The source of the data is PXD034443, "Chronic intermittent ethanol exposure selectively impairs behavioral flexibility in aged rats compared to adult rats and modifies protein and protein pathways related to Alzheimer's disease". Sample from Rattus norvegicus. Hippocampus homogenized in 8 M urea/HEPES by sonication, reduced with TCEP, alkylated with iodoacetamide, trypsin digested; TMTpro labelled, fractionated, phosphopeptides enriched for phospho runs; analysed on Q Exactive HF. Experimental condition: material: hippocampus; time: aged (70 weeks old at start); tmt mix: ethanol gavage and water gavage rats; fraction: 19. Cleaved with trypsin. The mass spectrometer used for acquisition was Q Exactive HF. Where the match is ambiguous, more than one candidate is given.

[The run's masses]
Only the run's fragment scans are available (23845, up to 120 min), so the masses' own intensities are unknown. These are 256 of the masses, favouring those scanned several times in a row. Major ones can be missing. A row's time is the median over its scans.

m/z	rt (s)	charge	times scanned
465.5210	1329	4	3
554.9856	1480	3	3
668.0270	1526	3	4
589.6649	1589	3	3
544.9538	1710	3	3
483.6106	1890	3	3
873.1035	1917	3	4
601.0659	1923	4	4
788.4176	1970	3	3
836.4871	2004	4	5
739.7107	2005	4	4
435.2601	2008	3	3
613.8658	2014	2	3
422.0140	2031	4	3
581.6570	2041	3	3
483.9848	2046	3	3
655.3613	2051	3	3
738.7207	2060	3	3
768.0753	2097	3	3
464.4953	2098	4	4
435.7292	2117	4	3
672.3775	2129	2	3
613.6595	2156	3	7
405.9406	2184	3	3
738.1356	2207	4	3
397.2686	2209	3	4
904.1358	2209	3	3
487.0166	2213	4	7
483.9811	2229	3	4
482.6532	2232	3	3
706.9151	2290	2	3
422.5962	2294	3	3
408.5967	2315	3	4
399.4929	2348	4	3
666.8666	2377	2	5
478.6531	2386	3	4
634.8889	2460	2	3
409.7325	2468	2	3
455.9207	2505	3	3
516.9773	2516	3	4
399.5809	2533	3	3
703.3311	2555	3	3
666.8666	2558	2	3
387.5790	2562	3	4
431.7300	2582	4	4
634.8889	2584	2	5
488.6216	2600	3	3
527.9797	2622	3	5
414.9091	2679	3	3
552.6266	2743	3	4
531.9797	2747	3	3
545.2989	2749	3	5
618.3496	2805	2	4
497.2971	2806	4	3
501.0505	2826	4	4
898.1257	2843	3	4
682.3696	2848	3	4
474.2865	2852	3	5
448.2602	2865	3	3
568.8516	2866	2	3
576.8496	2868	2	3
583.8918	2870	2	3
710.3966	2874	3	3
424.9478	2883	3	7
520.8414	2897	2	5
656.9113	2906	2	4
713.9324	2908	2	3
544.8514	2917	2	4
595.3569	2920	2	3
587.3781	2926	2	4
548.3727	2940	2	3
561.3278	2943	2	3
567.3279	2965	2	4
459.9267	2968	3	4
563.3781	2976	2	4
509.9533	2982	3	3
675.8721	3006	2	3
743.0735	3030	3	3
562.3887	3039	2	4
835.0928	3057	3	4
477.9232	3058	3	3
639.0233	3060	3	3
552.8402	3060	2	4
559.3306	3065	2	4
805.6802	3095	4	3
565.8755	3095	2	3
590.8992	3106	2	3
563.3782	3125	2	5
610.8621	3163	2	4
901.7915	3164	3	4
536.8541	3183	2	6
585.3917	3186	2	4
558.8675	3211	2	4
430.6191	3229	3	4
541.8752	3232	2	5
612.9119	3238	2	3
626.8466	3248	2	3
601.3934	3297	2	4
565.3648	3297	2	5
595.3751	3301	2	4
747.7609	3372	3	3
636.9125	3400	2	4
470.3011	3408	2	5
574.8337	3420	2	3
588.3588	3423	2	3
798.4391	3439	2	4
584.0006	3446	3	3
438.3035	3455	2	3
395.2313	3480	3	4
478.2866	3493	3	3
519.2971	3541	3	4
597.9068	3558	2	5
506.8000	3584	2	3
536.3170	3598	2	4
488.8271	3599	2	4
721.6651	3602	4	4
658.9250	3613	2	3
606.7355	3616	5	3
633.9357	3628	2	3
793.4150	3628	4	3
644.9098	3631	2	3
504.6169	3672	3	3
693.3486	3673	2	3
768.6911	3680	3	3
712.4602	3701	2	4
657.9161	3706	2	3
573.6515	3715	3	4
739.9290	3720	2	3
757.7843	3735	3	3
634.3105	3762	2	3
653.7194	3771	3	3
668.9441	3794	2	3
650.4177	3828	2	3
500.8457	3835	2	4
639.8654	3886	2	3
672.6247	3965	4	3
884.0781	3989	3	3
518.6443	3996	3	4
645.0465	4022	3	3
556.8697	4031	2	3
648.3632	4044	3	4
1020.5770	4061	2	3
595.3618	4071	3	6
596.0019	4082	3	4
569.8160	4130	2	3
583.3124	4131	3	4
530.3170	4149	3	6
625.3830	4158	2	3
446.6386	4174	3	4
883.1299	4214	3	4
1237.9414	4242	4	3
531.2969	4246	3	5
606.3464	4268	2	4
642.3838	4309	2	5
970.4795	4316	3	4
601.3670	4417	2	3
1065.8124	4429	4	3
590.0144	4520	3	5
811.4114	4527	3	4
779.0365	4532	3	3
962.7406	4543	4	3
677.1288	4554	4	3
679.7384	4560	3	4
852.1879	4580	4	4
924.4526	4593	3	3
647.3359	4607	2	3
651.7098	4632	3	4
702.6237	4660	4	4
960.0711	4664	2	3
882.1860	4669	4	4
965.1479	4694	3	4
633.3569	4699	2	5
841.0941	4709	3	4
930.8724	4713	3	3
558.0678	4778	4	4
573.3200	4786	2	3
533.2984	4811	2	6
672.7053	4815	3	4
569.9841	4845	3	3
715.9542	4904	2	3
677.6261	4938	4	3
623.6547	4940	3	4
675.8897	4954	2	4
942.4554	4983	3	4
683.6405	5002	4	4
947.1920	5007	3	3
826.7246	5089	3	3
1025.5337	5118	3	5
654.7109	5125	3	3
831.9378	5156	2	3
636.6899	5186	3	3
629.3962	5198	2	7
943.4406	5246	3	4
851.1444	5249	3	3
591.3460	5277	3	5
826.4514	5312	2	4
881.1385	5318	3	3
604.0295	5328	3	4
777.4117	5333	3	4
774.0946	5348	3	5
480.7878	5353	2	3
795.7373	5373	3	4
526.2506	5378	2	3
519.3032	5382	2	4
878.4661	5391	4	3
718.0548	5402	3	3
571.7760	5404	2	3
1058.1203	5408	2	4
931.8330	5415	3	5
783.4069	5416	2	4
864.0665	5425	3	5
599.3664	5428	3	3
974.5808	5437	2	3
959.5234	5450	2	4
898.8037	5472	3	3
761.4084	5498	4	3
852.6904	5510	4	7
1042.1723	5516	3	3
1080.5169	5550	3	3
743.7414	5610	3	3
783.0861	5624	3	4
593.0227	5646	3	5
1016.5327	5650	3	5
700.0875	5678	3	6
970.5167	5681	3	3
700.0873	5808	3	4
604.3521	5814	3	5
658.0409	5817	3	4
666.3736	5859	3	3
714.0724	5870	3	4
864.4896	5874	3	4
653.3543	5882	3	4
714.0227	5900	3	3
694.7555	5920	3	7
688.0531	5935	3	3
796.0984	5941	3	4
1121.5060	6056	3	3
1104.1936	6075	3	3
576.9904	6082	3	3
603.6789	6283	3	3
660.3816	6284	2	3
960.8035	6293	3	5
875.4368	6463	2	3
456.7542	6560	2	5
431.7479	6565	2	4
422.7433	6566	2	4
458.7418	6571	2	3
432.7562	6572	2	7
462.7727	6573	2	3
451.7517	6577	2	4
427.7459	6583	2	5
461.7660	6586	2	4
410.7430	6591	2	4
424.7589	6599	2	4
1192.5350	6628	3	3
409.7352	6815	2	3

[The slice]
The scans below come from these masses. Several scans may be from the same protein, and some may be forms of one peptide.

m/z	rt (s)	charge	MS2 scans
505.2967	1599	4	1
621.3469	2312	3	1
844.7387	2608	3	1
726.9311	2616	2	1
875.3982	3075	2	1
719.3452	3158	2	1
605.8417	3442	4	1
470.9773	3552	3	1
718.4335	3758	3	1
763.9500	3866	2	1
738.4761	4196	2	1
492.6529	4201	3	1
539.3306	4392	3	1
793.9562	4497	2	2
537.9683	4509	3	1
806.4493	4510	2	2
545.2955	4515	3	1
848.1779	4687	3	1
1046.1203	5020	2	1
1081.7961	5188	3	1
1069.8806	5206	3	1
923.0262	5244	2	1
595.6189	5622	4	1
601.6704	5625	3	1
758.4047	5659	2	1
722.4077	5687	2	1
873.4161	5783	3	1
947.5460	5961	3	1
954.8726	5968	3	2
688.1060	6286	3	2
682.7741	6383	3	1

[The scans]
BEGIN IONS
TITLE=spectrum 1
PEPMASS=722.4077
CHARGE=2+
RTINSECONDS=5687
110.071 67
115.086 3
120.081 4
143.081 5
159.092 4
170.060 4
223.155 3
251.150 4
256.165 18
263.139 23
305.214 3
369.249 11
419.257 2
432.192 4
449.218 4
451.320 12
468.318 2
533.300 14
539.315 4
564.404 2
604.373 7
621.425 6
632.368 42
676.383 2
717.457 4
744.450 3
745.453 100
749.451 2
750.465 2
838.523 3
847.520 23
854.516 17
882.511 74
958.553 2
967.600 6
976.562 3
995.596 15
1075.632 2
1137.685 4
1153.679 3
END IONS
Peak assignments: 110.071 -> imm H; 120.081 -> imm F; 159.092 -> imm W; 223.155 -> int(LH-CO); 251.150 -> int(LH); 263.139 -> y2; 305.214 -> whole tag; 419.257 -> b1; 449.218 -> y3; 533.300 -> b2; 604.373 -> a3; 632.368 -> b3; 717.457 -> a4; 745.453 -> b4; 854.516 -> a5; 882.511 -> b5; 967.600 -> a6; 995.596 -> b6
Likeliest peptide: [TMTpro]-NNVLHLWPF
How sure: 0.99
Next best: none
Source protein: F-actin monooxygenase (Mical3, A0A8I6A4K7)

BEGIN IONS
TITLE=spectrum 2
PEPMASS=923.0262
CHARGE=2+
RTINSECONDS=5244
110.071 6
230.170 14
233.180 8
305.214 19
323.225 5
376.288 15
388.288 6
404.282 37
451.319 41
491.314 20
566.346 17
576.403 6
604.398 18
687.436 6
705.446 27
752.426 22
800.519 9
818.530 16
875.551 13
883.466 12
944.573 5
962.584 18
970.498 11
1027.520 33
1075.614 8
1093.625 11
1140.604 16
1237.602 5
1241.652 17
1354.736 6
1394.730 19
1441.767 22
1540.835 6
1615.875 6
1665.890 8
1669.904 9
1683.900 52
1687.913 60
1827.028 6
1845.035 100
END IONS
Peak assignments: 305.214 -> whole tag; 376.288 -> a1; 404.282 -> b1; 451.319 -> y1; 491.314 -> b2; 566.346 -> y2; 576.403 -> a3; 604.398 -> b3; 687.436 -> b4-H2O; 705.446 -> b4; 752.426 -> y3; 800.519 -> b5-H2O; 818.530 -> b5; 875.551 -> b6; 883.466 -> y4; 944.573 -> b7-H2O; 962.584 -> b7; 970.498 -> y5; 1027.520 -> y6; 1075.614 -> b8-H2O; 1093.625 -> b8; 1140.604 -> y7; 1241.652 -> y8; 1354.736 -> y9; 1394.730 -> b10; 1441.767 -> y10; 1845.035 -> parent
Likeliest peptide: [TMTpro]-VSLTLGSMWDK[TMTpro]
How sure: 0.99
Next best: none
Source protein: Glucosidase II alpha subunit (Ganab, D3ZAN3)

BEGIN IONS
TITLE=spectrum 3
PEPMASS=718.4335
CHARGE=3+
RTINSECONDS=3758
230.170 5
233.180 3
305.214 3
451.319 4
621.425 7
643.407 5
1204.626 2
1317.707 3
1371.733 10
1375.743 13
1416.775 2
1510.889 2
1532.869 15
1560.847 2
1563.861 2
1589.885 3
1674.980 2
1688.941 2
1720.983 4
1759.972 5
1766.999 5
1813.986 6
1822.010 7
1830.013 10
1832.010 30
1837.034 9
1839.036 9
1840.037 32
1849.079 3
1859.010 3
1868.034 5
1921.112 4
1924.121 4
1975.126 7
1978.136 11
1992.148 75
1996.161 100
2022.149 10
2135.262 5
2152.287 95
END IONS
Peak assignments: 305.214 -> whole tag; 451.319 -> y1; 621.425 -> y3; 1204.626 -> y8; 1317.707 -> y9; 1416.775 -> y10; 1532.869 -> b8; 1589.885 -> b9
Likeliest peptide: [TMTpro]-K[TMTpro]VINAFNDGLK[TMTpro], carrying a sodium ion in place of a proton (+21.982 Da) at an undetermined site
How sure: 0.40
Next best: none of these [0.60]
Source protein: Hemoglobin subunit beta-1 (Hbb, P02091) (or a close relative), if the peptide is right

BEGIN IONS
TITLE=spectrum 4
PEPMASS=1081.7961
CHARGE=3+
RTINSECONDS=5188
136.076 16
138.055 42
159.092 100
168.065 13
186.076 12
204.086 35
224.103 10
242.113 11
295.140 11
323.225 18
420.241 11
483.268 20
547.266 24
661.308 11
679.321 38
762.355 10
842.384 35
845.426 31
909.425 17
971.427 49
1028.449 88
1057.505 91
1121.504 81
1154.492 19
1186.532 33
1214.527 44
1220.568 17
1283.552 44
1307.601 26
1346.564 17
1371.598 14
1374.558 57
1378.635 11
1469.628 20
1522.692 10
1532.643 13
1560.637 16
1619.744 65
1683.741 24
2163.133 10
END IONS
Peak assignments: 136.076 -> imm Y; 159.092 -> imm W; 224.103 -> int(PGS-H2O); 242.113 -> int(PGS); 420.241 -> b1; 483.268 -> y4-CH4SO; 547.266 -> y4; 661.308 -> y5; 679.321 -> b4; 762.355 -> y6; 842.384 -> b5; 845.426 -> y7-CH4SO; 909.425 -> y7; 971.427 -> b6; 1028.449 -> b7; 1057.505 -> y9-CH4SO; 1121.504 -> y9; 1186.532 -> a8; 1214.527 -> b8; 1220.568 -> y10-CH4SO; 1307.601 -> y11-CH4SO; 1346.564 -> a9; 1371.598 -> y11; 1374.558 -> b9; 1378.635 -> y12-CH4SO; 1522.692 -> y14-CH4SO; 1532.643 -> a10; 1560.637 -> b10; 1619.744 -> y15-CH4SO; 1683.741 -> y15
Likeliest peptide: [TMTpro]-DGSDYEGWC[Carbamidomethyl]WPGSASYPDFTNPQM[Oxidation]R
How sure: 0.99
Next best: none
Source protein: Glucosidase II alpha subunit (Ganab, D3ZAN3)

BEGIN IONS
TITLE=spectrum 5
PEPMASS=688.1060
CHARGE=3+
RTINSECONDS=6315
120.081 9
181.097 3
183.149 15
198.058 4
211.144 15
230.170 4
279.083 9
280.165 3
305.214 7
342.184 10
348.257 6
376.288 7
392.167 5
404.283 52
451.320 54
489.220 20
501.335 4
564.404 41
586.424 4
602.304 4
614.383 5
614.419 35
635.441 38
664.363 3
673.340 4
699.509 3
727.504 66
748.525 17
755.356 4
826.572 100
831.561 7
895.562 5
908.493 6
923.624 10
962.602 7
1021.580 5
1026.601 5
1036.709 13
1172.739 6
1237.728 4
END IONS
Peak assignments: 183.149 -> int(PI-CO); 211.144 -> int(PI); 279.083 -> int(MM[Oxidation]); 305.214 -> whole tag; 342.184 -> int(PIM); 376.288 -> a1; 392.167 -> int(IMM[Oxidation]); 404.283 -> b1; 451.320 -> y1; 489.220 -> int(PIMM[Oxidation]); 501.335 -> b2; 564.404 -> y2; 586.424 -> a3; 602.304 -> int(PIMM[Oxidation]L); 614.419 -> b3; 635.441 -> y3; 673.340 -> int(PIMM[Oxidation]LA); 699.509 -> a4; 727.504 -> b4; 748.525 -> y4; 826.572 -> b5; 831.561 -> y5-CH4SO; 895.562 -> y5; 923.624 -> b6; 962.602 -> y6-CH4SO; 1026.601 -> y6; 1036.709 -> b7; 1172.739 -> y8-CH4SO
Likeliest peptide: [TMTpro]-VPIIVPIMM[Oxidation]LAIK[TMTpro]
How sure: 0.95
Next best: none
Source protein: AP-3 complex subunit beta (Ap3b2, A0ABK0LE23)

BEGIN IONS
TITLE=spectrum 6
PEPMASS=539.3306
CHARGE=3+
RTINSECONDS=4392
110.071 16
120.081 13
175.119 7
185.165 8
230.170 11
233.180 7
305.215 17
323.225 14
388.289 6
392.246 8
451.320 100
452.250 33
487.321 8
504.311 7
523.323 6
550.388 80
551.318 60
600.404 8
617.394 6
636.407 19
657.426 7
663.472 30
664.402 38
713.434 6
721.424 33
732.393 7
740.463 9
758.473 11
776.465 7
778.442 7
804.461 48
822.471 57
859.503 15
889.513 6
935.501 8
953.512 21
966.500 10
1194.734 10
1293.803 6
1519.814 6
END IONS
Peak assignments: 305.215 -> whole tag; 451.320 -> y1; 452.250 -> b1; 487.321 -> b2-CH4SO; 523.323 -> a2; 550.388 -> y2; 551.318 -> b2; 600.404 -> b3-CH4SO; 636.407 -> a3; 657.426 -> b4-CH4SO; 663.472 -> y3; 664.402 -> b3; 721.424 -> b4; 758.473 -> b5-CH4SO; 804.461 -> b5-H2O; 822.471 -> b5; 889.513 -> b6-CH4SO; 935.501 -> b6-H2O; 953.512 -> b6
Likeliest peptide: [TMTpro]-M[Oxidation]VIGTMLVK[TMTpro]
How sure: 0.99
Next best: none
Source protein: AP-3 complex subunit beta (Ap3b2, A0ABK0LE23)

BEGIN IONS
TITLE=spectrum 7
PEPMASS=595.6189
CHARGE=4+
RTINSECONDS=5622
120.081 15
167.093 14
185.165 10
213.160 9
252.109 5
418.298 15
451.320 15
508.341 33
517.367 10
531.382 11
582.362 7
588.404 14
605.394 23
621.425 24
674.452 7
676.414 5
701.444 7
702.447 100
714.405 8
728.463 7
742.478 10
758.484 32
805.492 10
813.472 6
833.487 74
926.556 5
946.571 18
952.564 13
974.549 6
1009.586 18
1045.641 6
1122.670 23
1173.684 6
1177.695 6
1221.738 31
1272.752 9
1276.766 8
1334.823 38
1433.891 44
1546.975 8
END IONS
Peak assignments: 185.165 -> int(IV-CO); 213.160 -> int(IV); 252.109 -> int(GH[Carbamidomethyl]); 418.298 -> b1; 451.320 -> y1; 508.341 -> y2; 531.382 -> b2; 588.404 -> b3; 621.425 -> y3; 674.452 -> a4; 702.447 -> b4; 758.484 -> y4; 805.492 -> a5; 833.487 -> b5; 946.571 -> b6; 952.564 -> y5; 1009.586 -> y6; 1045.641 -> b7; 1122.670 -> y7; 1221.738 -> y8; 1334.823 -> y9; 1433.891 -> y10; 1546.975 -> y11
Likeliest peptide: [TMTpro]-LLGNMIVIVLGH[Carbamidomethyl]HLGK[TMTpro]
How sure: 0.85
Next best: none of these [0.15]
Source protein: Hemoglobin subunit beta-1 (Hbb, P02091) (or a close relative)

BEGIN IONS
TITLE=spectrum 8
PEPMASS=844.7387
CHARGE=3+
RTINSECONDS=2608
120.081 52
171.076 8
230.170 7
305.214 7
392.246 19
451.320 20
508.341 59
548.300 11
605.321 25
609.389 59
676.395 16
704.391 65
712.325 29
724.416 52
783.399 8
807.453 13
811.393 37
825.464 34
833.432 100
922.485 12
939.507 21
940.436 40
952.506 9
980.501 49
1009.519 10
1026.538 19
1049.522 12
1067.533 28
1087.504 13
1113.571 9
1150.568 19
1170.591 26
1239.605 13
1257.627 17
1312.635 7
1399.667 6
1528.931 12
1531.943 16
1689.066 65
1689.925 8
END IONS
Peak assignments: no assignments
Likeliest peptide: not identified

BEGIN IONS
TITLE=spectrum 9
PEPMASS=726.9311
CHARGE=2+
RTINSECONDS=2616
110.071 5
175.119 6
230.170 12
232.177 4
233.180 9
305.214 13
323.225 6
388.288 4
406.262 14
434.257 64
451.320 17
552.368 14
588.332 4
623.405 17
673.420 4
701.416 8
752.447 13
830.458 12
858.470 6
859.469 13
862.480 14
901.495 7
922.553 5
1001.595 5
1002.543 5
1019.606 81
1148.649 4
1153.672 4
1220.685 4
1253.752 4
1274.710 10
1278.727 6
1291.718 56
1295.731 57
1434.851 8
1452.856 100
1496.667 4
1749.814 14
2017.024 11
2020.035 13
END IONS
Peak assignments: 305.214 -> whole tag; 406.262 -> a1; 434.257 -> b1; 451.320 -> y1; 552.368 -> y2; 588.332 -> b3; 623.405 -> y3; 673.420 -> a4; 701.416 -> b4; 752.447 -> y4; 830.458 -> b5; 901.495 -> b6; 922.553 -> y6; 1001.595 -> y7-H2O; 1002.543 -> b7; 1019.606 -> y7; 1452.856 -> parent
Likeliest peptide: [TMTpro]-EPGLEATK[TMTpro]
How sure: 0.99
Next best: none
Source protein: F-actin monooxygenase (Mical3, A0A8I6A4K7)

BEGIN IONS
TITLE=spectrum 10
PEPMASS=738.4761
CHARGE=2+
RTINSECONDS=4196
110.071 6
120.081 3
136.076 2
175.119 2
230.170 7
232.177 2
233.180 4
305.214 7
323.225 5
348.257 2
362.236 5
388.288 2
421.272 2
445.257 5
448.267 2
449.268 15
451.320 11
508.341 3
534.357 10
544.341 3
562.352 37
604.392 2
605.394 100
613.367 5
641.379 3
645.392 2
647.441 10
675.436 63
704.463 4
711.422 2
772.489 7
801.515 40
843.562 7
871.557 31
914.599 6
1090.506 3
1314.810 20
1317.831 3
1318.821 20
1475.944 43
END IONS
Peak assignments: 305.214 -> whole tag; 362.236 -> b1; 421.272 -> a2; 449.268 -> b2; 451.320 -> y1; 508.341 -> y2; 534.357 -> a3; 544.341 -> b3-H2O; 562.352 -> b3; 605.394 -> y3; 647.441 -> a4; 675.436 -> b4; 704.463 -> y4; 772.489 -> b5; 801.515 -> y5; 843.562 -> a6; 871.557 -> b6; 914.599 -> y6; 1475.944 -> parent
Likeliest peptide: [TMTpro]-GSLLPVPGK[TMTpro]
How sure: 0.99
Next best: none
Source protein: Protein YIPF1 (Yipf1, Q6P6G5)

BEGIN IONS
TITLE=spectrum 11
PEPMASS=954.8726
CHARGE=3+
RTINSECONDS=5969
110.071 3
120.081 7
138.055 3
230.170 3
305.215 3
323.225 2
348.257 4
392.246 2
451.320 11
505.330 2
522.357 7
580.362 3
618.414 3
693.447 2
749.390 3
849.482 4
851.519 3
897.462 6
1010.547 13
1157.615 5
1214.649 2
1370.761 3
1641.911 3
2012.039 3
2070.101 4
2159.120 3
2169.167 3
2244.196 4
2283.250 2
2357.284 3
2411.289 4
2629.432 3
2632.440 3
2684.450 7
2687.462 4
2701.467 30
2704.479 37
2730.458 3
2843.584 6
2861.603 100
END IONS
Peak assignments: no assignments
Likeliest peptide: no reliable match

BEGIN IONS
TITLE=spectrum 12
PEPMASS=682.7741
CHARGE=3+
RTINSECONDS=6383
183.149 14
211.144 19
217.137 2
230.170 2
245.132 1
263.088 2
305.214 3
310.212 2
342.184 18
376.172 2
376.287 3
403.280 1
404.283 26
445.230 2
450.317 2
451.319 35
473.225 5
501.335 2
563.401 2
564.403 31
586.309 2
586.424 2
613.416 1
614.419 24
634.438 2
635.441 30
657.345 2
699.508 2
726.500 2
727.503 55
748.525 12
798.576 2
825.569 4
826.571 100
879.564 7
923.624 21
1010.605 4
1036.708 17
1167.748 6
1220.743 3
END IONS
Relative to scan 5, this peptide measures about 16.00 Da lighter. The peaks in common include scan 5's b4, b5, b6, b7, y1, y2, y3 and y4. Moved by the same mass: that scan's y5 to 879.564, y6 to 1010.605.
Peak assignments: 183.149 -> int(PI-CO); 211.144 -> int(PI); 217.137 -> int(IM-CO); 245.132 -> int(IM); 263.088 -> int(MM); 305.214 -> whole tag; 310.212 -> int(IVP); 342.184 -> int(PIM); 376.172 -> int(IMM); 376.287 -> a1; 404.283 -> b1; 451.319 -> y1; 473.225 -> int(PIMM); 501.335 -> b2; 564.403 -> y2; 586.309 -> int(PIMML); 586.424 -> a3; 614.419 -> b3; 635.441 -> y3; 657.345 -> int(PIMMLA); 699.508 -> a4; 727.503 -> b4; 748.525 -> y4; 798.576 -> a5; 826.571 -> b5; 879.564 -> y5; 923.624 -> b6; 1010.605 -> y6; 1036.708 -> b7; 1167.748 -> b8; 1220.743 -> y8
Likeliest peptide: [TMTpro]-VPIIVPIMMLAIK[TMTpro]
How sure: 0.99
Next best: none
Source protein: AP-3 complex subunit beta (Ap3b2, A0ABK0LE23)

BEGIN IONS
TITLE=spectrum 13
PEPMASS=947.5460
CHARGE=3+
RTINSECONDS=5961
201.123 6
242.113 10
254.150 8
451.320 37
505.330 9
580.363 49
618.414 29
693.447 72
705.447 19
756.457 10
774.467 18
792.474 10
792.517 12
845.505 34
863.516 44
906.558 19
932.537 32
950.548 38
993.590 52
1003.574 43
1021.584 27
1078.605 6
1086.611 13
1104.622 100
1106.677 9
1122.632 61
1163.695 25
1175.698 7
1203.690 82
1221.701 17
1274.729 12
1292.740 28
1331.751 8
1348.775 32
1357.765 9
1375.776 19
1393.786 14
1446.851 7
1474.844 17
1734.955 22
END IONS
Peak assignments: 201.123 -> int(LS); 451.320 -> y1; 505.330 -> b2; 580.363 -> y2; 618.414 -> b3; 693.447 -> y3; 705.447 -> b4; 774.467 -> b5-H2O; 792.474 -> b5; 792.517 -> y4; 845.505 -> b6-H2O; 863.516 -> b6; 906.558 -> y5; 932.537 -> b7-H2O; 950.548 -> b7; 993.590 -> y6; 1003.574 -> b8-H2O; 1021.584 -> b8; 1104.622 -> b9-H2O; 1106.677 -> y7; 1122.632 -> b9; 1163.695 -> y8; 1203.690 -> b10-H2O; 1221.701 -> b10; 1274.729 -> b11-H2O; 1292.740 -> b11; 1331.751 -> y10-NH3; 1348.775 -> y10; 1375.776 -> b12-H2O; 1393.786 -> b12; 1474.844 -> b13-H2O; 1734.955 -> b16
Likeliest peptide: [TMTpro]-SLLSSASATVATVGQGISNVIEK[TMTpro]
How sure: 0.99
Next best: none
Source protein: Family with sequence similarity 114, member A2 (Fam114a2, A0ABK0LAK6)

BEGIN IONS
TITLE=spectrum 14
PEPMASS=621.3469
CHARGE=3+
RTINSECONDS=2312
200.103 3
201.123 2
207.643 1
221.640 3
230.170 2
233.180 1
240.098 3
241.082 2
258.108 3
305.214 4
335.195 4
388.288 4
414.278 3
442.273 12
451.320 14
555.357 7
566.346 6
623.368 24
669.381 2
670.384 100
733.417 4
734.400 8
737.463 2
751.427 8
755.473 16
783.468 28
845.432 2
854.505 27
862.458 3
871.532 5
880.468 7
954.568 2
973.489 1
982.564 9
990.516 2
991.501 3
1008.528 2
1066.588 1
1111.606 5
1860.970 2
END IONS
Peak assignments: 200.103 -> int(AQ); 221.640 -> b1²⁺; 240.098 -> int(QE-H2O); 258.108 -> int(QE); 305.214 -> whole tag; 414.278 -> a1; 442.273 -> b1; 451.320 -> y1; 555.357 -> b2; 566.346 -> y2; 623.368 -> y3; 670.384 -> b3; 733.417 -> y4-H2O; 734.400 -> y4-NH3; 751.427 -> y4; 755.473 -> a4; 783.468 -> b4; 854.505 -> b5; 862.458 -> y5-H2O; 880.468 -> y5; 954.568 -> a6; 982.564 -> b6; 990.516 -> y6-H2O; 991.501 -> y6-NH3; 1008.528 -> y6; 1111.606 -> b7
Likeliest peptide: [TMTpro]-HLDIAQEQGDK[TMTpro]
How sure: 0.99
Next best: none
Source protein: G-protein-signaling modulator 1 (Gpsm1, Q9R080)

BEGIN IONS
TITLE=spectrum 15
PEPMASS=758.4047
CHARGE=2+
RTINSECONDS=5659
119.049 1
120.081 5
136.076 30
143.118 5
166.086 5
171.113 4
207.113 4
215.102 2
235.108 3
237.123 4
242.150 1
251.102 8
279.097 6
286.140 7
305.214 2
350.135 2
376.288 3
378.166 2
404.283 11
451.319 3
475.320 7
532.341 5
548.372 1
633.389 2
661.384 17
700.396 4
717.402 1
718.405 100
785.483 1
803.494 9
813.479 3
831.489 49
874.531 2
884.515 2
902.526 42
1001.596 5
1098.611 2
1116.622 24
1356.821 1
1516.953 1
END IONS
Peak assignments: 120.081 -> imm F; 136.076 -> imm Y; 143.118 -> int(GL-CO); 166.086 -> y1; 171.113 -> int(GL); 207.113 -> int(YA-CO); 215.102 -> int(VD); 235.108 -> int(YA); 237.123 -> y2; 242.150 -> int(GLA); 251.102 -> int(DY-CO); 279.097 -> int(DY); 286.140 -> int(AVD); 305.214 -> whole tag; 350.135 -> int(DYA); 376.288 -> a1; 378.166 -> int(VDY); 404.283 -> b1; 475.320 -> b2; 532.341 -> b3; 633.389 -> a4; 661.384 -> b4; 700.396 -> b5-H2O; 718.405 -> b5; 803.494 -> a6; 813.479 -> b6-H2O; 831.489 -> b6; 874.531 -> a7; 884.515 -> b7-H2O; 902.526 -> b7; 1001.596 -> b8; 1098.611 -> b9-H2O; 1116.622 -> b9
Likeliest peptide: [TMTpro]-VAGEGLAVDYAF
How sure: 0.99
Next best: none
Source protein: AP-3 complex subunit beta (Ap3b2, A0ABK0LE23)

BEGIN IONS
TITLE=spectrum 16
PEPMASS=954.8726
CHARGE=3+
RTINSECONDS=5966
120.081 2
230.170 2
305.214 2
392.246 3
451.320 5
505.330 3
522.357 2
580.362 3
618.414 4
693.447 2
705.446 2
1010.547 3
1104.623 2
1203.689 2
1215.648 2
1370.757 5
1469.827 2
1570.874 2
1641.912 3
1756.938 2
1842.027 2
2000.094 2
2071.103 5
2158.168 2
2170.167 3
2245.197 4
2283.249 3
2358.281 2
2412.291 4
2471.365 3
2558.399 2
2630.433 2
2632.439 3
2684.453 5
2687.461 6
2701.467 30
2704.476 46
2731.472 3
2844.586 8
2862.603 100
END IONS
Peak assignments: no assignments
Likeliest peptide: unassigned

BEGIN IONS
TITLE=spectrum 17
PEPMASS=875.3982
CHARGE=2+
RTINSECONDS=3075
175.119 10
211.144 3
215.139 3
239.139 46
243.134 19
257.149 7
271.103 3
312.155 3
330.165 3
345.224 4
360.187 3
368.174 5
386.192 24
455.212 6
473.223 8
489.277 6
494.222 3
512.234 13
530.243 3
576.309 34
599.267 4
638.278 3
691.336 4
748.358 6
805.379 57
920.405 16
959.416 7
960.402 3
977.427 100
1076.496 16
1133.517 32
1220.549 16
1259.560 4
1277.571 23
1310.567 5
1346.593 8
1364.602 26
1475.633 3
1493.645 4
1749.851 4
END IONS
Peak assignments: 175.119 -> y1; 215.139 -> int(LE-CO); 239.139 -> b2-H2O; 243.134 -> int(LE); 257.149 -> b2; 312.155 -> int(LES-H2O); 330.165 -> int(LES); 345.224 -> y3; 386.192 -> b3; 455.212 -> b4-H2O; 473.223 -> b4; 489.277 -> y5; 512.234 -> b5-H2O; 530.243 -> b5; 576.309 -> y6; 599.267 -> b6-H2O; 691.336 -> y7; 748.358 -> y8; 805.379 -> y9; 920.405 -> y10; 959.416 -> y11-H2O; 960.402 -> y11-NH3; 977.427 -> y11; 1076.496 -> y12; 1133.517 -> y13; 1220.549 -> y14; 1259.560 -> y15-H2O; 1277.571 -> y15; 1346.593 -> y16-H2O; 1364.602 -> y16; 1475.633 -> y17-H2O; 1493.645 -> y17
Likeliest peptide: [Acetyl]-TLESGSGVGDGGDSGSGLR
How sure: 0.99
Next best: none
Source protein: 55 kDa erythrocyte membrane protein (Mpp1, Q6F6B2)

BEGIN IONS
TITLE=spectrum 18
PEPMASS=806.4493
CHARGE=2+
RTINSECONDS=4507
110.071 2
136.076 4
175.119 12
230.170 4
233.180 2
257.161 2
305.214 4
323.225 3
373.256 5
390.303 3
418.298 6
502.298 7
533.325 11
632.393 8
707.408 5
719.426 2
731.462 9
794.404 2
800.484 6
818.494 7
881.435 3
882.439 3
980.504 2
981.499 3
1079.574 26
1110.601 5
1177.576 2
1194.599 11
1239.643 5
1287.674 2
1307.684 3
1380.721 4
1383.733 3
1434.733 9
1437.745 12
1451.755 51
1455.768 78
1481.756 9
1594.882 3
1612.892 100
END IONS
Peak assignments: 136.076 -> imm Y; 175.119 -> y1; 257.161 -> y2-NH3; 305.214 -> whole tag; 373.256 -> y3; 390.303 -> a1; 418.298 -> b1; 502.298 -> y4; 533.325 -> b2; 632.393 -> b3; 731.462 -> b4; 794.404 -> y6; 800.484 -> b5-H2O; 818.494 -> b5; 881.435 -> y7; 882.439 -> y7 isotope; 980.504 -> y8; 981.499 -> y8 isotope; 1079.574 -> y9; 1110.601 -> b7; 1177.576 -> y10-NH3; 1194.599 -> y10; 1239.643 -> b8
Likeliest peptide: [TMTpro]-LDVVSYEEVVR
How sure: 0.99
Next best: none
Source protein: 55 kDa erythrocyte membrane protein (Mpp1, Q6F6B2)

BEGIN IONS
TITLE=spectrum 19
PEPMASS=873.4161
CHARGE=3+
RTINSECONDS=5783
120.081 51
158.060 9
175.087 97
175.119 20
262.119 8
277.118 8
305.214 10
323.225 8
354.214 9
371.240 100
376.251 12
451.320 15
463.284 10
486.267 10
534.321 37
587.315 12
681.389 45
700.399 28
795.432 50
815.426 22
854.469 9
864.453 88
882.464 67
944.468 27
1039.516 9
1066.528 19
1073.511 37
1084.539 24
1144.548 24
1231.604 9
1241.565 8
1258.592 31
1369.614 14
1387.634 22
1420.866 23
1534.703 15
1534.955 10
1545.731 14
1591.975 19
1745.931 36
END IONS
Peak assignments: no assignments
Likeliest peptide: not identified

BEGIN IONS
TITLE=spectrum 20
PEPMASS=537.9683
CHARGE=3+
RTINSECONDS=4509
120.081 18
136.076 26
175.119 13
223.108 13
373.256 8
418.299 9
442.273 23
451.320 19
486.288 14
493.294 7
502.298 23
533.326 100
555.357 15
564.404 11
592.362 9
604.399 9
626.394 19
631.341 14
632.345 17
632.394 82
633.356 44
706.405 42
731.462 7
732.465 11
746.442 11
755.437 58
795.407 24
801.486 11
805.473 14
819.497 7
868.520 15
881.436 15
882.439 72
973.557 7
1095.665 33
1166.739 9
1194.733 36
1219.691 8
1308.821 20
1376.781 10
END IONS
The same neutral mass as scan 18, at another charge and at about the same time. The peaks in common include that scan's b1, b2, b3, b4, y1, y3, y4 and y7.
Peak assignments: 136.076 -> imm Y; 175.119 -> y1; 373.256 -> y3; 418.299 -> b1; 502.298 -> y4; 533.326 -> b2; 604.399 -> a3; 631.341 -> y5; 632.394 -> b3; 731.462 -> b4; 881.436 -> y7
Likeliest peptide: [TMTpro]-LDVVSYEEVVR
How sure: 0.99
Next best: none
Source protein: 55 kDa erythrocyte membrane protein (Mpp1, Q6F6B2)

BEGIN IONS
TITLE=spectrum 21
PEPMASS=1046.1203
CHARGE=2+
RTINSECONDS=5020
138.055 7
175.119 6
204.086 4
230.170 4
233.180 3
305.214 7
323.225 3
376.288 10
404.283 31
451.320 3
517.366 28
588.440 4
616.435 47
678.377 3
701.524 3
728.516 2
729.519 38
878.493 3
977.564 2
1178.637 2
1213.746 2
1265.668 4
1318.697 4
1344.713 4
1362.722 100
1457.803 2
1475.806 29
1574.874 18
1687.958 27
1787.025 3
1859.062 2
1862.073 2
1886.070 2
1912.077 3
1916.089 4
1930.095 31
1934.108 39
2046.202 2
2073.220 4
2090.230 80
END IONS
Peak assignments: 175.119 -> y1; 305.214 -> whole tag; 376.288 -> a1; 404.283 -> b1; 517.366 -> b2; 588.440 -> a3; 616.435 -> b3; 678.377 -> y6; 701.524 -> a4; 729.519 -> b4; 878.493 -> y8; 977.564 -> y9; 1178.637 -> y11; 1213.746 -> b9; 1265.668 -> y12; 1344.713 -> y13-H2O; 1362.722 -> y13; 1457.803 -> y14-H2O; 1475.806 -> y14; 1574.874 -> y15; 1687.958 -> y16; 1787.025 -> b15-NH3
Likeliest peptide: [TMTpro]-VLVIPSSNVSITTSTIR
How sure: 0.99
Next best: none
Source protein: RCG44159 (Fam8a1, A6J712)

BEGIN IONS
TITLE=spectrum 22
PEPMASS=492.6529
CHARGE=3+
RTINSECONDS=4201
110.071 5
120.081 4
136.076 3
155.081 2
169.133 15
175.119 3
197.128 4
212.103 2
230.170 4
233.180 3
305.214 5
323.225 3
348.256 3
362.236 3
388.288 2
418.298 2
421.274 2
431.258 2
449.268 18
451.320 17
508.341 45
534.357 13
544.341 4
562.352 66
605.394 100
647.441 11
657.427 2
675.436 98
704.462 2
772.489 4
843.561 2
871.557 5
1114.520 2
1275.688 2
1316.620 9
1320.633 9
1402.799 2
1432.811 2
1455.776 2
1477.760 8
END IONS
Same neutral mass as scan 10, in a different charge state and at about the same time. Shared peaks include scan 10's b3, b4, b5, b6, y1, y2, y3 and y4.
Peak assignments: 155.081 -> int(PG); 169.133 -> int(PV-CO); 197.128 -> int(PV); 305.214 -> whole tag; 362.236 -> b1; 421.274 -> a2; 431.258 -> b2-H2O; 449.268 -> b2; 451.320 -> y1; 508.341 -> y2; 534.357 -> a3; 544.341 -> b3-H2O; 562.352 -> b3; 605.394 -> y3; 647.441 -> a4; 657.427 -> b4-H2O; 675.436 -> b4; 704.462 -> y4; 772.489 -> b5; 843.561 -> a6; 871.557 -> b6
Likeliest peptide: [TMTpro]-GSLLPVPGK[TMTpro]
How sure: 0.99
Next best: none
Source protein: Protein YIPF1 (Yipf1, Q6P6G5)

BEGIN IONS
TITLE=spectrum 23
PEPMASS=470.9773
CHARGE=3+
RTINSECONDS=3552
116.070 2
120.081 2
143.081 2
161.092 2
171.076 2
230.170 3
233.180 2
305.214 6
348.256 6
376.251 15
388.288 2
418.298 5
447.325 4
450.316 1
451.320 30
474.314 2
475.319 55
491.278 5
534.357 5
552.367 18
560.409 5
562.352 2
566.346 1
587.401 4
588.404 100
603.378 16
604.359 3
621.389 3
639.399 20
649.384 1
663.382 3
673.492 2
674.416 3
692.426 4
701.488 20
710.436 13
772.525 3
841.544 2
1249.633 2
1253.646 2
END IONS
Peak assignments: 305.214 -> whole tag; 348.256 -> a1; 376.251 -> b1; 447.325 -> a2; 451.320 -> y1; 475.319 -> b2; 534.357 -> y2-H2O; 552.367 -> y2; 560.409 -> a3; 588.404 -> b3; 621.389 -> y3-H2O; 639.399 -> y3; 673.492 -> a4; 692.426 -> y4-H2O; 701.488 -> b4; 710.436 -> y4; 772.525 -> b5; 841.544 -> b6-H2O
Likeliest peptide: [TMTpro]-AVLIASTK[TMTpro]
How sure: 0.99
Next best: none
Source protein: F-actin monooxygenase (Mical3, A0A8I6A4K7)

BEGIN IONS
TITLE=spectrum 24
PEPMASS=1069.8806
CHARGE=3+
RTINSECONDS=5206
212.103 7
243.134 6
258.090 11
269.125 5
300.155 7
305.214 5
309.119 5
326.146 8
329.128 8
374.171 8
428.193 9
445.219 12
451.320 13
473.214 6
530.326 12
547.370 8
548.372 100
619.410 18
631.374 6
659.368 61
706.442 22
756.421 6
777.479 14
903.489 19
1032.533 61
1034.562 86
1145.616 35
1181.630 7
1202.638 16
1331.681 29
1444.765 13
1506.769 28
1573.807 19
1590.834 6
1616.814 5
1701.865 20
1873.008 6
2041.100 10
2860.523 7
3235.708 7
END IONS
Peak assignments: 212.103 -> int(PN); 243.134 -> int(EL); 258.090 -> int(PC[Carbamidomethyl]); 269.125 -> int(PNG); 300.155 -> int(ELG); 305.214 -> whole tag; 326.146 -> int(PNGG); 329.128 -> int(PC[Carbamidomethyl]A); 374.171 -> int(EPF); 451.320 -> y1; 473.214 -> int(PNGGF); 530.326 -> b2; 548.372 -> y2; 619.410 -> y3; 631.374 -> a3; 659.368 -> b3; 706.442 -> y4; 756.421 -> b4; 777.479 -> y5; 903.489 -> b5; 1032.533 -> b6; 1034.562 -> y7; 1145.616 -> b7; 1181.630 -> y8; 1202.638 -> b8; 1331.681 -> b9; 1444.765 -> b10; 1506.769 -> y12; 1573.807 -> b11; 1616.814 -> y13-H2O; 1701.865 -> b12
Likeliest peptide: [TMTpro]-PQEPFELGELEQPNGGFPC[Carbamidomethyl]ASAPK[TMTpro]
How sure: 0.99
Next best: none
Source protein: Endophilin-A2 (Sh3gl1, O35964)

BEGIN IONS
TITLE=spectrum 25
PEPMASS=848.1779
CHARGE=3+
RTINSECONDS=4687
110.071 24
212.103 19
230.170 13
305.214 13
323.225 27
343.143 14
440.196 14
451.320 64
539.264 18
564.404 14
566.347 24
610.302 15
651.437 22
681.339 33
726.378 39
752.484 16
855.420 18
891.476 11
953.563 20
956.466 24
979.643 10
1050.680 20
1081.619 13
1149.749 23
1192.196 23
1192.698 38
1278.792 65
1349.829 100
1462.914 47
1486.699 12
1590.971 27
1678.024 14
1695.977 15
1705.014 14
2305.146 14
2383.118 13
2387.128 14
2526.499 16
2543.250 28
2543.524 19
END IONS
Peak assignments: no assignments
Likeliest peptide: none found

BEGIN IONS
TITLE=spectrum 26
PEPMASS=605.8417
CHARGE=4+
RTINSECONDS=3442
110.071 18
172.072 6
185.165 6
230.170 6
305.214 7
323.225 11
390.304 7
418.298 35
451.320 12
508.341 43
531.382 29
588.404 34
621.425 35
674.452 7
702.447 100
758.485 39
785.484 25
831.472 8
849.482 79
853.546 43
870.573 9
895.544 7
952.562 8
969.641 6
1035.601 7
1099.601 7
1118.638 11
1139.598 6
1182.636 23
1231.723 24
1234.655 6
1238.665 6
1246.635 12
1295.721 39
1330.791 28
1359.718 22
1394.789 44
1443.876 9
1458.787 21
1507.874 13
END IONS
Peak assignments: 110.071 -> imm H; 172.072 -> int(GN); 305.214 -> whole tag; 390.304 -> a1; 418.298 -> b1; 451.320 -> y1; 508.341 -> y2; 531.382 -> b2; 588.404 -> b3; 621.425 -> y3; 674.452 -> a4; 702.447 -> b4; 758.485 -> y4; 785.484 -> b5-CH4SO; 831.472 -> b5-H2O; 849.482 -> b5; 895.544 -> y5; 952.562 -> y6; 1246.635 -> y8; 1359.718 -> y9; 1458.787 -> y10
Likeliest peptide: [TMTpro]-LLGNM[Oxidation]IVIMM[Dioxidation]GHHLGK[TMTpro]
How sure: 0.50
Next best: [TMTpro]-LLGNM[Oxidation]IVIM[Dioxidation]MGHHLGK[TMTpro] [0.40]
Same sequence; the site is what is uncertain.
Source protein: a variant or close relative of Hemoglobin subunit beta-1 (Hbb, P02091)

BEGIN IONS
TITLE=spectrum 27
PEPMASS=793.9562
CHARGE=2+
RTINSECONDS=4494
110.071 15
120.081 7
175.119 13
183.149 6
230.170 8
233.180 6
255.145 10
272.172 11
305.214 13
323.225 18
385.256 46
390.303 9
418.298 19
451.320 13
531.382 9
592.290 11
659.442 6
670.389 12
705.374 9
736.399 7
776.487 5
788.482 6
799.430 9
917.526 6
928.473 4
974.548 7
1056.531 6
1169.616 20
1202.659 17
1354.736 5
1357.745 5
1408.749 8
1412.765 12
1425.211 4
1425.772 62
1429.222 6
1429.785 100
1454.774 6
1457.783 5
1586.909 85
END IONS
Peak assignments: 175.119 -> y1; 255.145 -> y2-NH3; 272.172 -> y2; 305.214 -> whole tag; 385.256 -> y3; 390.303 -> a1; 418.298 -> b1; 531.382 -> b2; 659.442 -> b3; 670.389 -> y6; 788.482 -> b4; 799.430 -> y7; 917.526 -> b5; 928.473 -> y8; 974.548 -> b6; 1056.531 -> y9; 1169.616 -> y10; 1202.659 -> b8; 1586.909 -> parent
Likeliest peptide: [TMTpro]-ILQEEGIDLPR
How sure: 0.99
Next best: none
Source protein: Inositol hexakisphosphate and diphosphoinositol-pentakisphosphate kinase 1 (Ppip5k1, P0C644)

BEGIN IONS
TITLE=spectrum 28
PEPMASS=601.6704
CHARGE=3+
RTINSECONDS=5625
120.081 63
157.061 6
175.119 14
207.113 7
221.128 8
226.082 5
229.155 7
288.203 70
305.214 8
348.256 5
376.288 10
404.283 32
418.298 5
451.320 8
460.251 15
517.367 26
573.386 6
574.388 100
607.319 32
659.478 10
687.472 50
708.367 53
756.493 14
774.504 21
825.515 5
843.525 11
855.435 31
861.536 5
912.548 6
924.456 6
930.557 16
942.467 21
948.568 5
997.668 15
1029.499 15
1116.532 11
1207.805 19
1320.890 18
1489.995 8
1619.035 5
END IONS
Peak assignments: 120.081 -> imm F; 175.119 -> y1; 288.203 -> y2; 305.214 -> whole tag; 376.288 -> a1; 404.283 -> b1; 460.251 -> y4; 517.367 -> b2; 574.388 -> b3; 607.319 -> y5; 659.478 -> a4; 687.472 -> b4; 708.367 -> y6; 756.493 -> b5-H2O; 774.504 -> b5; 843.525 -> b6-H2O; 855.435 -> y7; 861.536 -> b6; 924.456 -> y8-H2O; 930.557 -> b7-H2O; 942.467 -> y8; 948.568 -> b7; 1029.499 -> y9; 1116.532 -> y10
Likeliest peptide: [TMTpro]-VLGLSSSFTFGDLR
How sure: 0.99
Next best: none
Source protein: Holocarboxylase synthetase (Hlcs, D4AA38)

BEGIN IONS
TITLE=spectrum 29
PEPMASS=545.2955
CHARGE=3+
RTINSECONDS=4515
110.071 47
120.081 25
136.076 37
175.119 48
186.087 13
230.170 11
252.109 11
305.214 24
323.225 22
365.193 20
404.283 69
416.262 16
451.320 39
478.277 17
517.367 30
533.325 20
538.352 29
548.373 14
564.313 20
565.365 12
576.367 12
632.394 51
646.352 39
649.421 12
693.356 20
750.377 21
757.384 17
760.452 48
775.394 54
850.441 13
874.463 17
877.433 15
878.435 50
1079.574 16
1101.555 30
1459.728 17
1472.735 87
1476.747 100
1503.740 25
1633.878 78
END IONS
Peak assignments: no assignments
Likeliest peptide: unknown

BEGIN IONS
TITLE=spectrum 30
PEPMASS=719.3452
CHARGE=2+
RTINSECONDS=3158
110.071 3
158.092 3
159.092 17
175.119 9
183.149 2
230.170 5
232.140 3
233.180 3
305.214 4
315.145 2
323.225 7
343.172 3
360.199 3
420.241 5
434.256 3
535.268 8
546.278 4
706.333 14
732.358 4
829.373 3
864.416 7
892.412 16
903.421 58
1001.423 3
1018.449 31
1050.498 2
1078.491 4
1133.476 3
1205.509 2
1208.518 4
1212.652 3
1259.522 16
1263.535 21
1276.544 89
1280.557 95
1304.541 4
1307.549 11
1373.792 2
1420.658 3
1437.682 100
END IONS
Peak assignments: 158.092 -> y1-NH3; 159.092 -> imm W; 175.119 -> y1; 232.140 -> y2; 305.214 -> whole tag; 343.172 -> y3-NH3; 360.199 -> y3; 420.241 -> b1; 535.268 -> b2; 546.278 -> y4; 706.333 -> b4; 732.358 -> y5; 829.373 -> y6-NH3; 864.416 -> a5; 892.412 -> b5; 903.421 -> y7; 1001.423 -> y8-NH3; 1018.449 -> y8; 1050.498 -> a6; 1078.491 -> b6; 1437.682 -> parent
Likeliest peptide: [TMTpro]-DDGNWWQGR
How sure: 0.99
Next best: none
Source protein: 55 kDa erythrocyte membrane protein (Mpp1, Q6F6B2)

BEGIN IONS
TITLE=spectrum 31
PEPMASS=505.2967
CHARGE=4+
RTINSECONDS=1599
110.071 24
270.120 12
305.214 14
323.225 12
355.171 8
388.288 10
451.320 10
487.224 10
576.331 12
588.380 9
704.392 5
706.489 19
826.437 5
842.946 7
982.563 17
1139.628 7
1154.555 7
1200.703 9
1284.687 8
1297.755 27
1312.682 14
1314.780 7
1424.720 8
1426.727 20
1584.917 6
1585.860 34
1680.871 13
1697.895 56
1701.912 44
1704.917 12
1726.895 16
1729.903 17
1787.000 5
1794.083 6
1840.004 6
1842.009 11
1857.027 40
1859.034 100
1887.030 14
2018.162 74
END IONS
Peak assignments: 305.214 -> whole tag; 451.320 -> y1; 576.331 -> b3; 704.392 -> b4; 706.489 -> y3; 1200.703 -> y7-NH3; 1284.687 -> a9; 1297.755 -> y8-NH3; 1312.682 -> b9; 1314.780 -> y8; 1584.917 -> y11; 2018.162 -> parent
Likeliest peptide: [TMTpro]-EAAQPPREEVRK[TMTpro]
How sure: 0.90
Next best: none
Source protein: F-actin monooxygenase (Mical3, A0A8I6A4K7)

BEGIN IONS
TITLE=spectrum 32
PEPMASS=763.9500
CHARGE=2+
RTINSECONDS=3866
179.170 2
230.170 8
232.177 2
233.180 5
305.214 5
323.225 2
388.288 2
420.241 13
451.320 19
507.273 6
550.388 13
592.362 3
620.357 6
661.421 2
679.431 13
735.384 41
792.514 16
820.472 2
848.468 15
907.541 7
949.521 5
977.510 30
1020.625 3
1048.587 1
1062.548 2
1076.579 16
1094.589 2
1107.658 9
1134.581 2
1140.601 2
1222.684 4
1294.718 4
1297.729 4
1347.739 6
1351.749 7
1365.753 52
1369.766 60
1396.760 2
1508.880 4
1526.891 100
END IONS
Peak assignments: 305.214 -> whole tag; 420.241 -> b1; 451.320 -> y1; 507.273 -> b2; 550.388 -> y2; 592.362 -> a3; 620.357 -> b3; 661.421 -> y3-H2O; 679.431 -> y3; 735.384 -> b4; 792.514 -> y4; 820.472 -> a5; 848.468 -> b5; 907.541 -> y5; 949.521 -> a6; 977.510 -> b6; 1020.625 -> y6; 1048.587 -> a7; 1076.579 -> b7; 1107.658 -> y7; 1526.891 -> parent
Likeliest peptide: [TMTpro]-DSLDIEVK[TMTpro]
How sure: 0.99
Next best: none
Source protein: Endophilin-A2 (Sh3gl1, O35964)

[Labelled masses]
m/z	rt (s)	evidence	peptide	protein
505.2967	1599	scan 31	[TMTpro]-EAAQPPREEVRK[TMTpro]	Mical3
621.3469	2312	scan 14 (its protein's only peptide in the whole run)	[TMTpro]-HLDIAQEQGDK[TMTpro]	Gpsm1 (rests on one peptide)
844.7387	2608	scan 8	no label	-
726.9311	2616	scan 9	[TMTpro]-EPGLEATK[TMTpro]	Mical3
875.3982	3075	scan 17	[Acetyl]-TLESGSGVGDGGDSGSGLR	Mpp1
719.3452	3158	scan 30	[TMTpro]-DDGNWWQGR	Mpp1
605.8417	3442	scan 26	[TMTpro]-LLGNM[Oxidation]IVIMM[Dioxidation]GHHLGK[TMTpro] (site uncertain)	a variant or close relative of Hbb
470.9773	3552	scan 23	[TMTpro]-AVLIASTK[TMTpro]	Mical3
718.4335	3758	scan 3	[TMTpro]-K[TMTpro]VINAFNDGLK[TMTpro] plus a sodium ion in place of a proton (+21.982 Da), site not determined (only a guess)	Hbb (or a close relative), if the peptide is right
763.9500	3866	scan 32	[TMTpro]-DSLDIEVK[TMTpro]	Sh3gl1
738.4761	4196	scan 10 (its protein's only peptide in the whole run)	[TMTpro]-GSLLPVPGK[TMTpro]	Yipf1 (rests on one peptide)
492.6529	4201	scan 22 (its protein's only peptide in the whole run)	[TMTpro]-GSLLPVPGK[TMTpro]	Yipf1 (rests on one peptide)
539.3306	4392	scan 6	[TMTpro]-M[Oxidation]VIGTMLVK[TMTpro]	Ap3b2
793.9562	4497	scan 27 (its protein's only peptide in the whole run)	[TMTpro]-ILQEEGIDLPR	Ppip5k1 (rests on one peptide)
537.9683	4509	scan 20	[TMTpro]-LDVVSYEEVVR	Mpp1
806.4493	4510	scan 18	[TMTpro]-LDVVSYEEVVR	Mpp1
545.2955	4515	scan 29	no label	-
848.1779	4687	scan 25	no label	-
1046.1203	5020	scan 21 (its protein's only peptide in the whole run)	[TMTpro]-VLVIPSSNVSITTSTIR	Fam8a1 (rests on one peptide)
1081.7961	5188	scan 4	[TMTpro]-DGSDYEGWC[Carbamidomethyl]WPGSASYPDFTNPQM[Oxidation]R	Ganab
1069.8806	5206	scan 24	[TMTpro]-PQEPFELGELEQPNGGFPC[Carbamidomethyl]ASAPK[TMTpro]	Sh3gl1
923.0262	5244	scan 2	[TMTpro]-VSLTLGSMWDK[TMTpro]	Ganab
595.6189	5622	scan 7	[TMTpro]-LLGNMIVIVLGH[Carbamidomethyl]HLGK[TMTpro]	Hbb (or a close relative)
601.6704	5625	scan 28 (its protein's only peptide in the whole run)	[TMTpro]-VLGLSSSFTFGDLR	Hlcs (rests on one peptide)
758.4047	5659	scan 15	[TMTpro]-VAGEGLAVDYAF	Ap3b2
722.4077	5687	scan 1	[TMTpro]-NNVLHLWPF	Mical3
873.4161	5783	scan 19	no label	-
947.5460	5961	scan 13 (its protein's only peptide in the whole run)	[TMTpro]-SLLSSASATVATVGQGISNVIEK[TMTpro]	Fam114a2 (rests on one peptide)
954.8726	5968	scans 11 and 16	no label	-
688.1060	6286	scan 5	[TMTpro]-VPIIVPIMM[Oxidation]LAIK[TMTpro]	Ap3b2
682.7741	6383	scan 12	[TMTpro]-VPIIVPIMMLAIK[TMTpro]	Ap3b2

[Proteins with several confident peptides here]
- Scans 1, 9, 23 and 31: 4 peptides of F-actin monooxygenase (Mical3, A0A8I6A4K7). These scans cover residues 124-132, 641-648, 1706-1717 and 1841-1848 of its 2200 residues.
- Scans 2 and 4: 2 peptides of Glucosidase II alpha subunit (Ganab, D3ZAN3). These scans cover residues 192-202 and 516-540 of its 966 residues.
- Scans 5, 6, 12 and 15: 3 peptides of AP-3 complex subunit beta (Ap3b2, A0ABK0LE23). These scans cover residues 182-194, 909-920 and 1109-1117 of its 1125 residues.
- Scans 7 and 26: 2 peptides of Hemoglobin subunit beta-1 (Hbb, P02091) or of its close relatives. Scan 3 may belong here too.
- Scans 17, 18, 20 and 30: 3 peptides of 55 kDa erythrocyte membrane protein (Mpp1, Q6F6B2). These scans cover residues 2-20, 199-207 and 267-277 of its 467 residues.
- Scans 24 and 32: 2 peptides of Endophilin-A2 (Sh3gl1, O35964). These scans cover residues 129-136 and 259-282 of its 368 residues.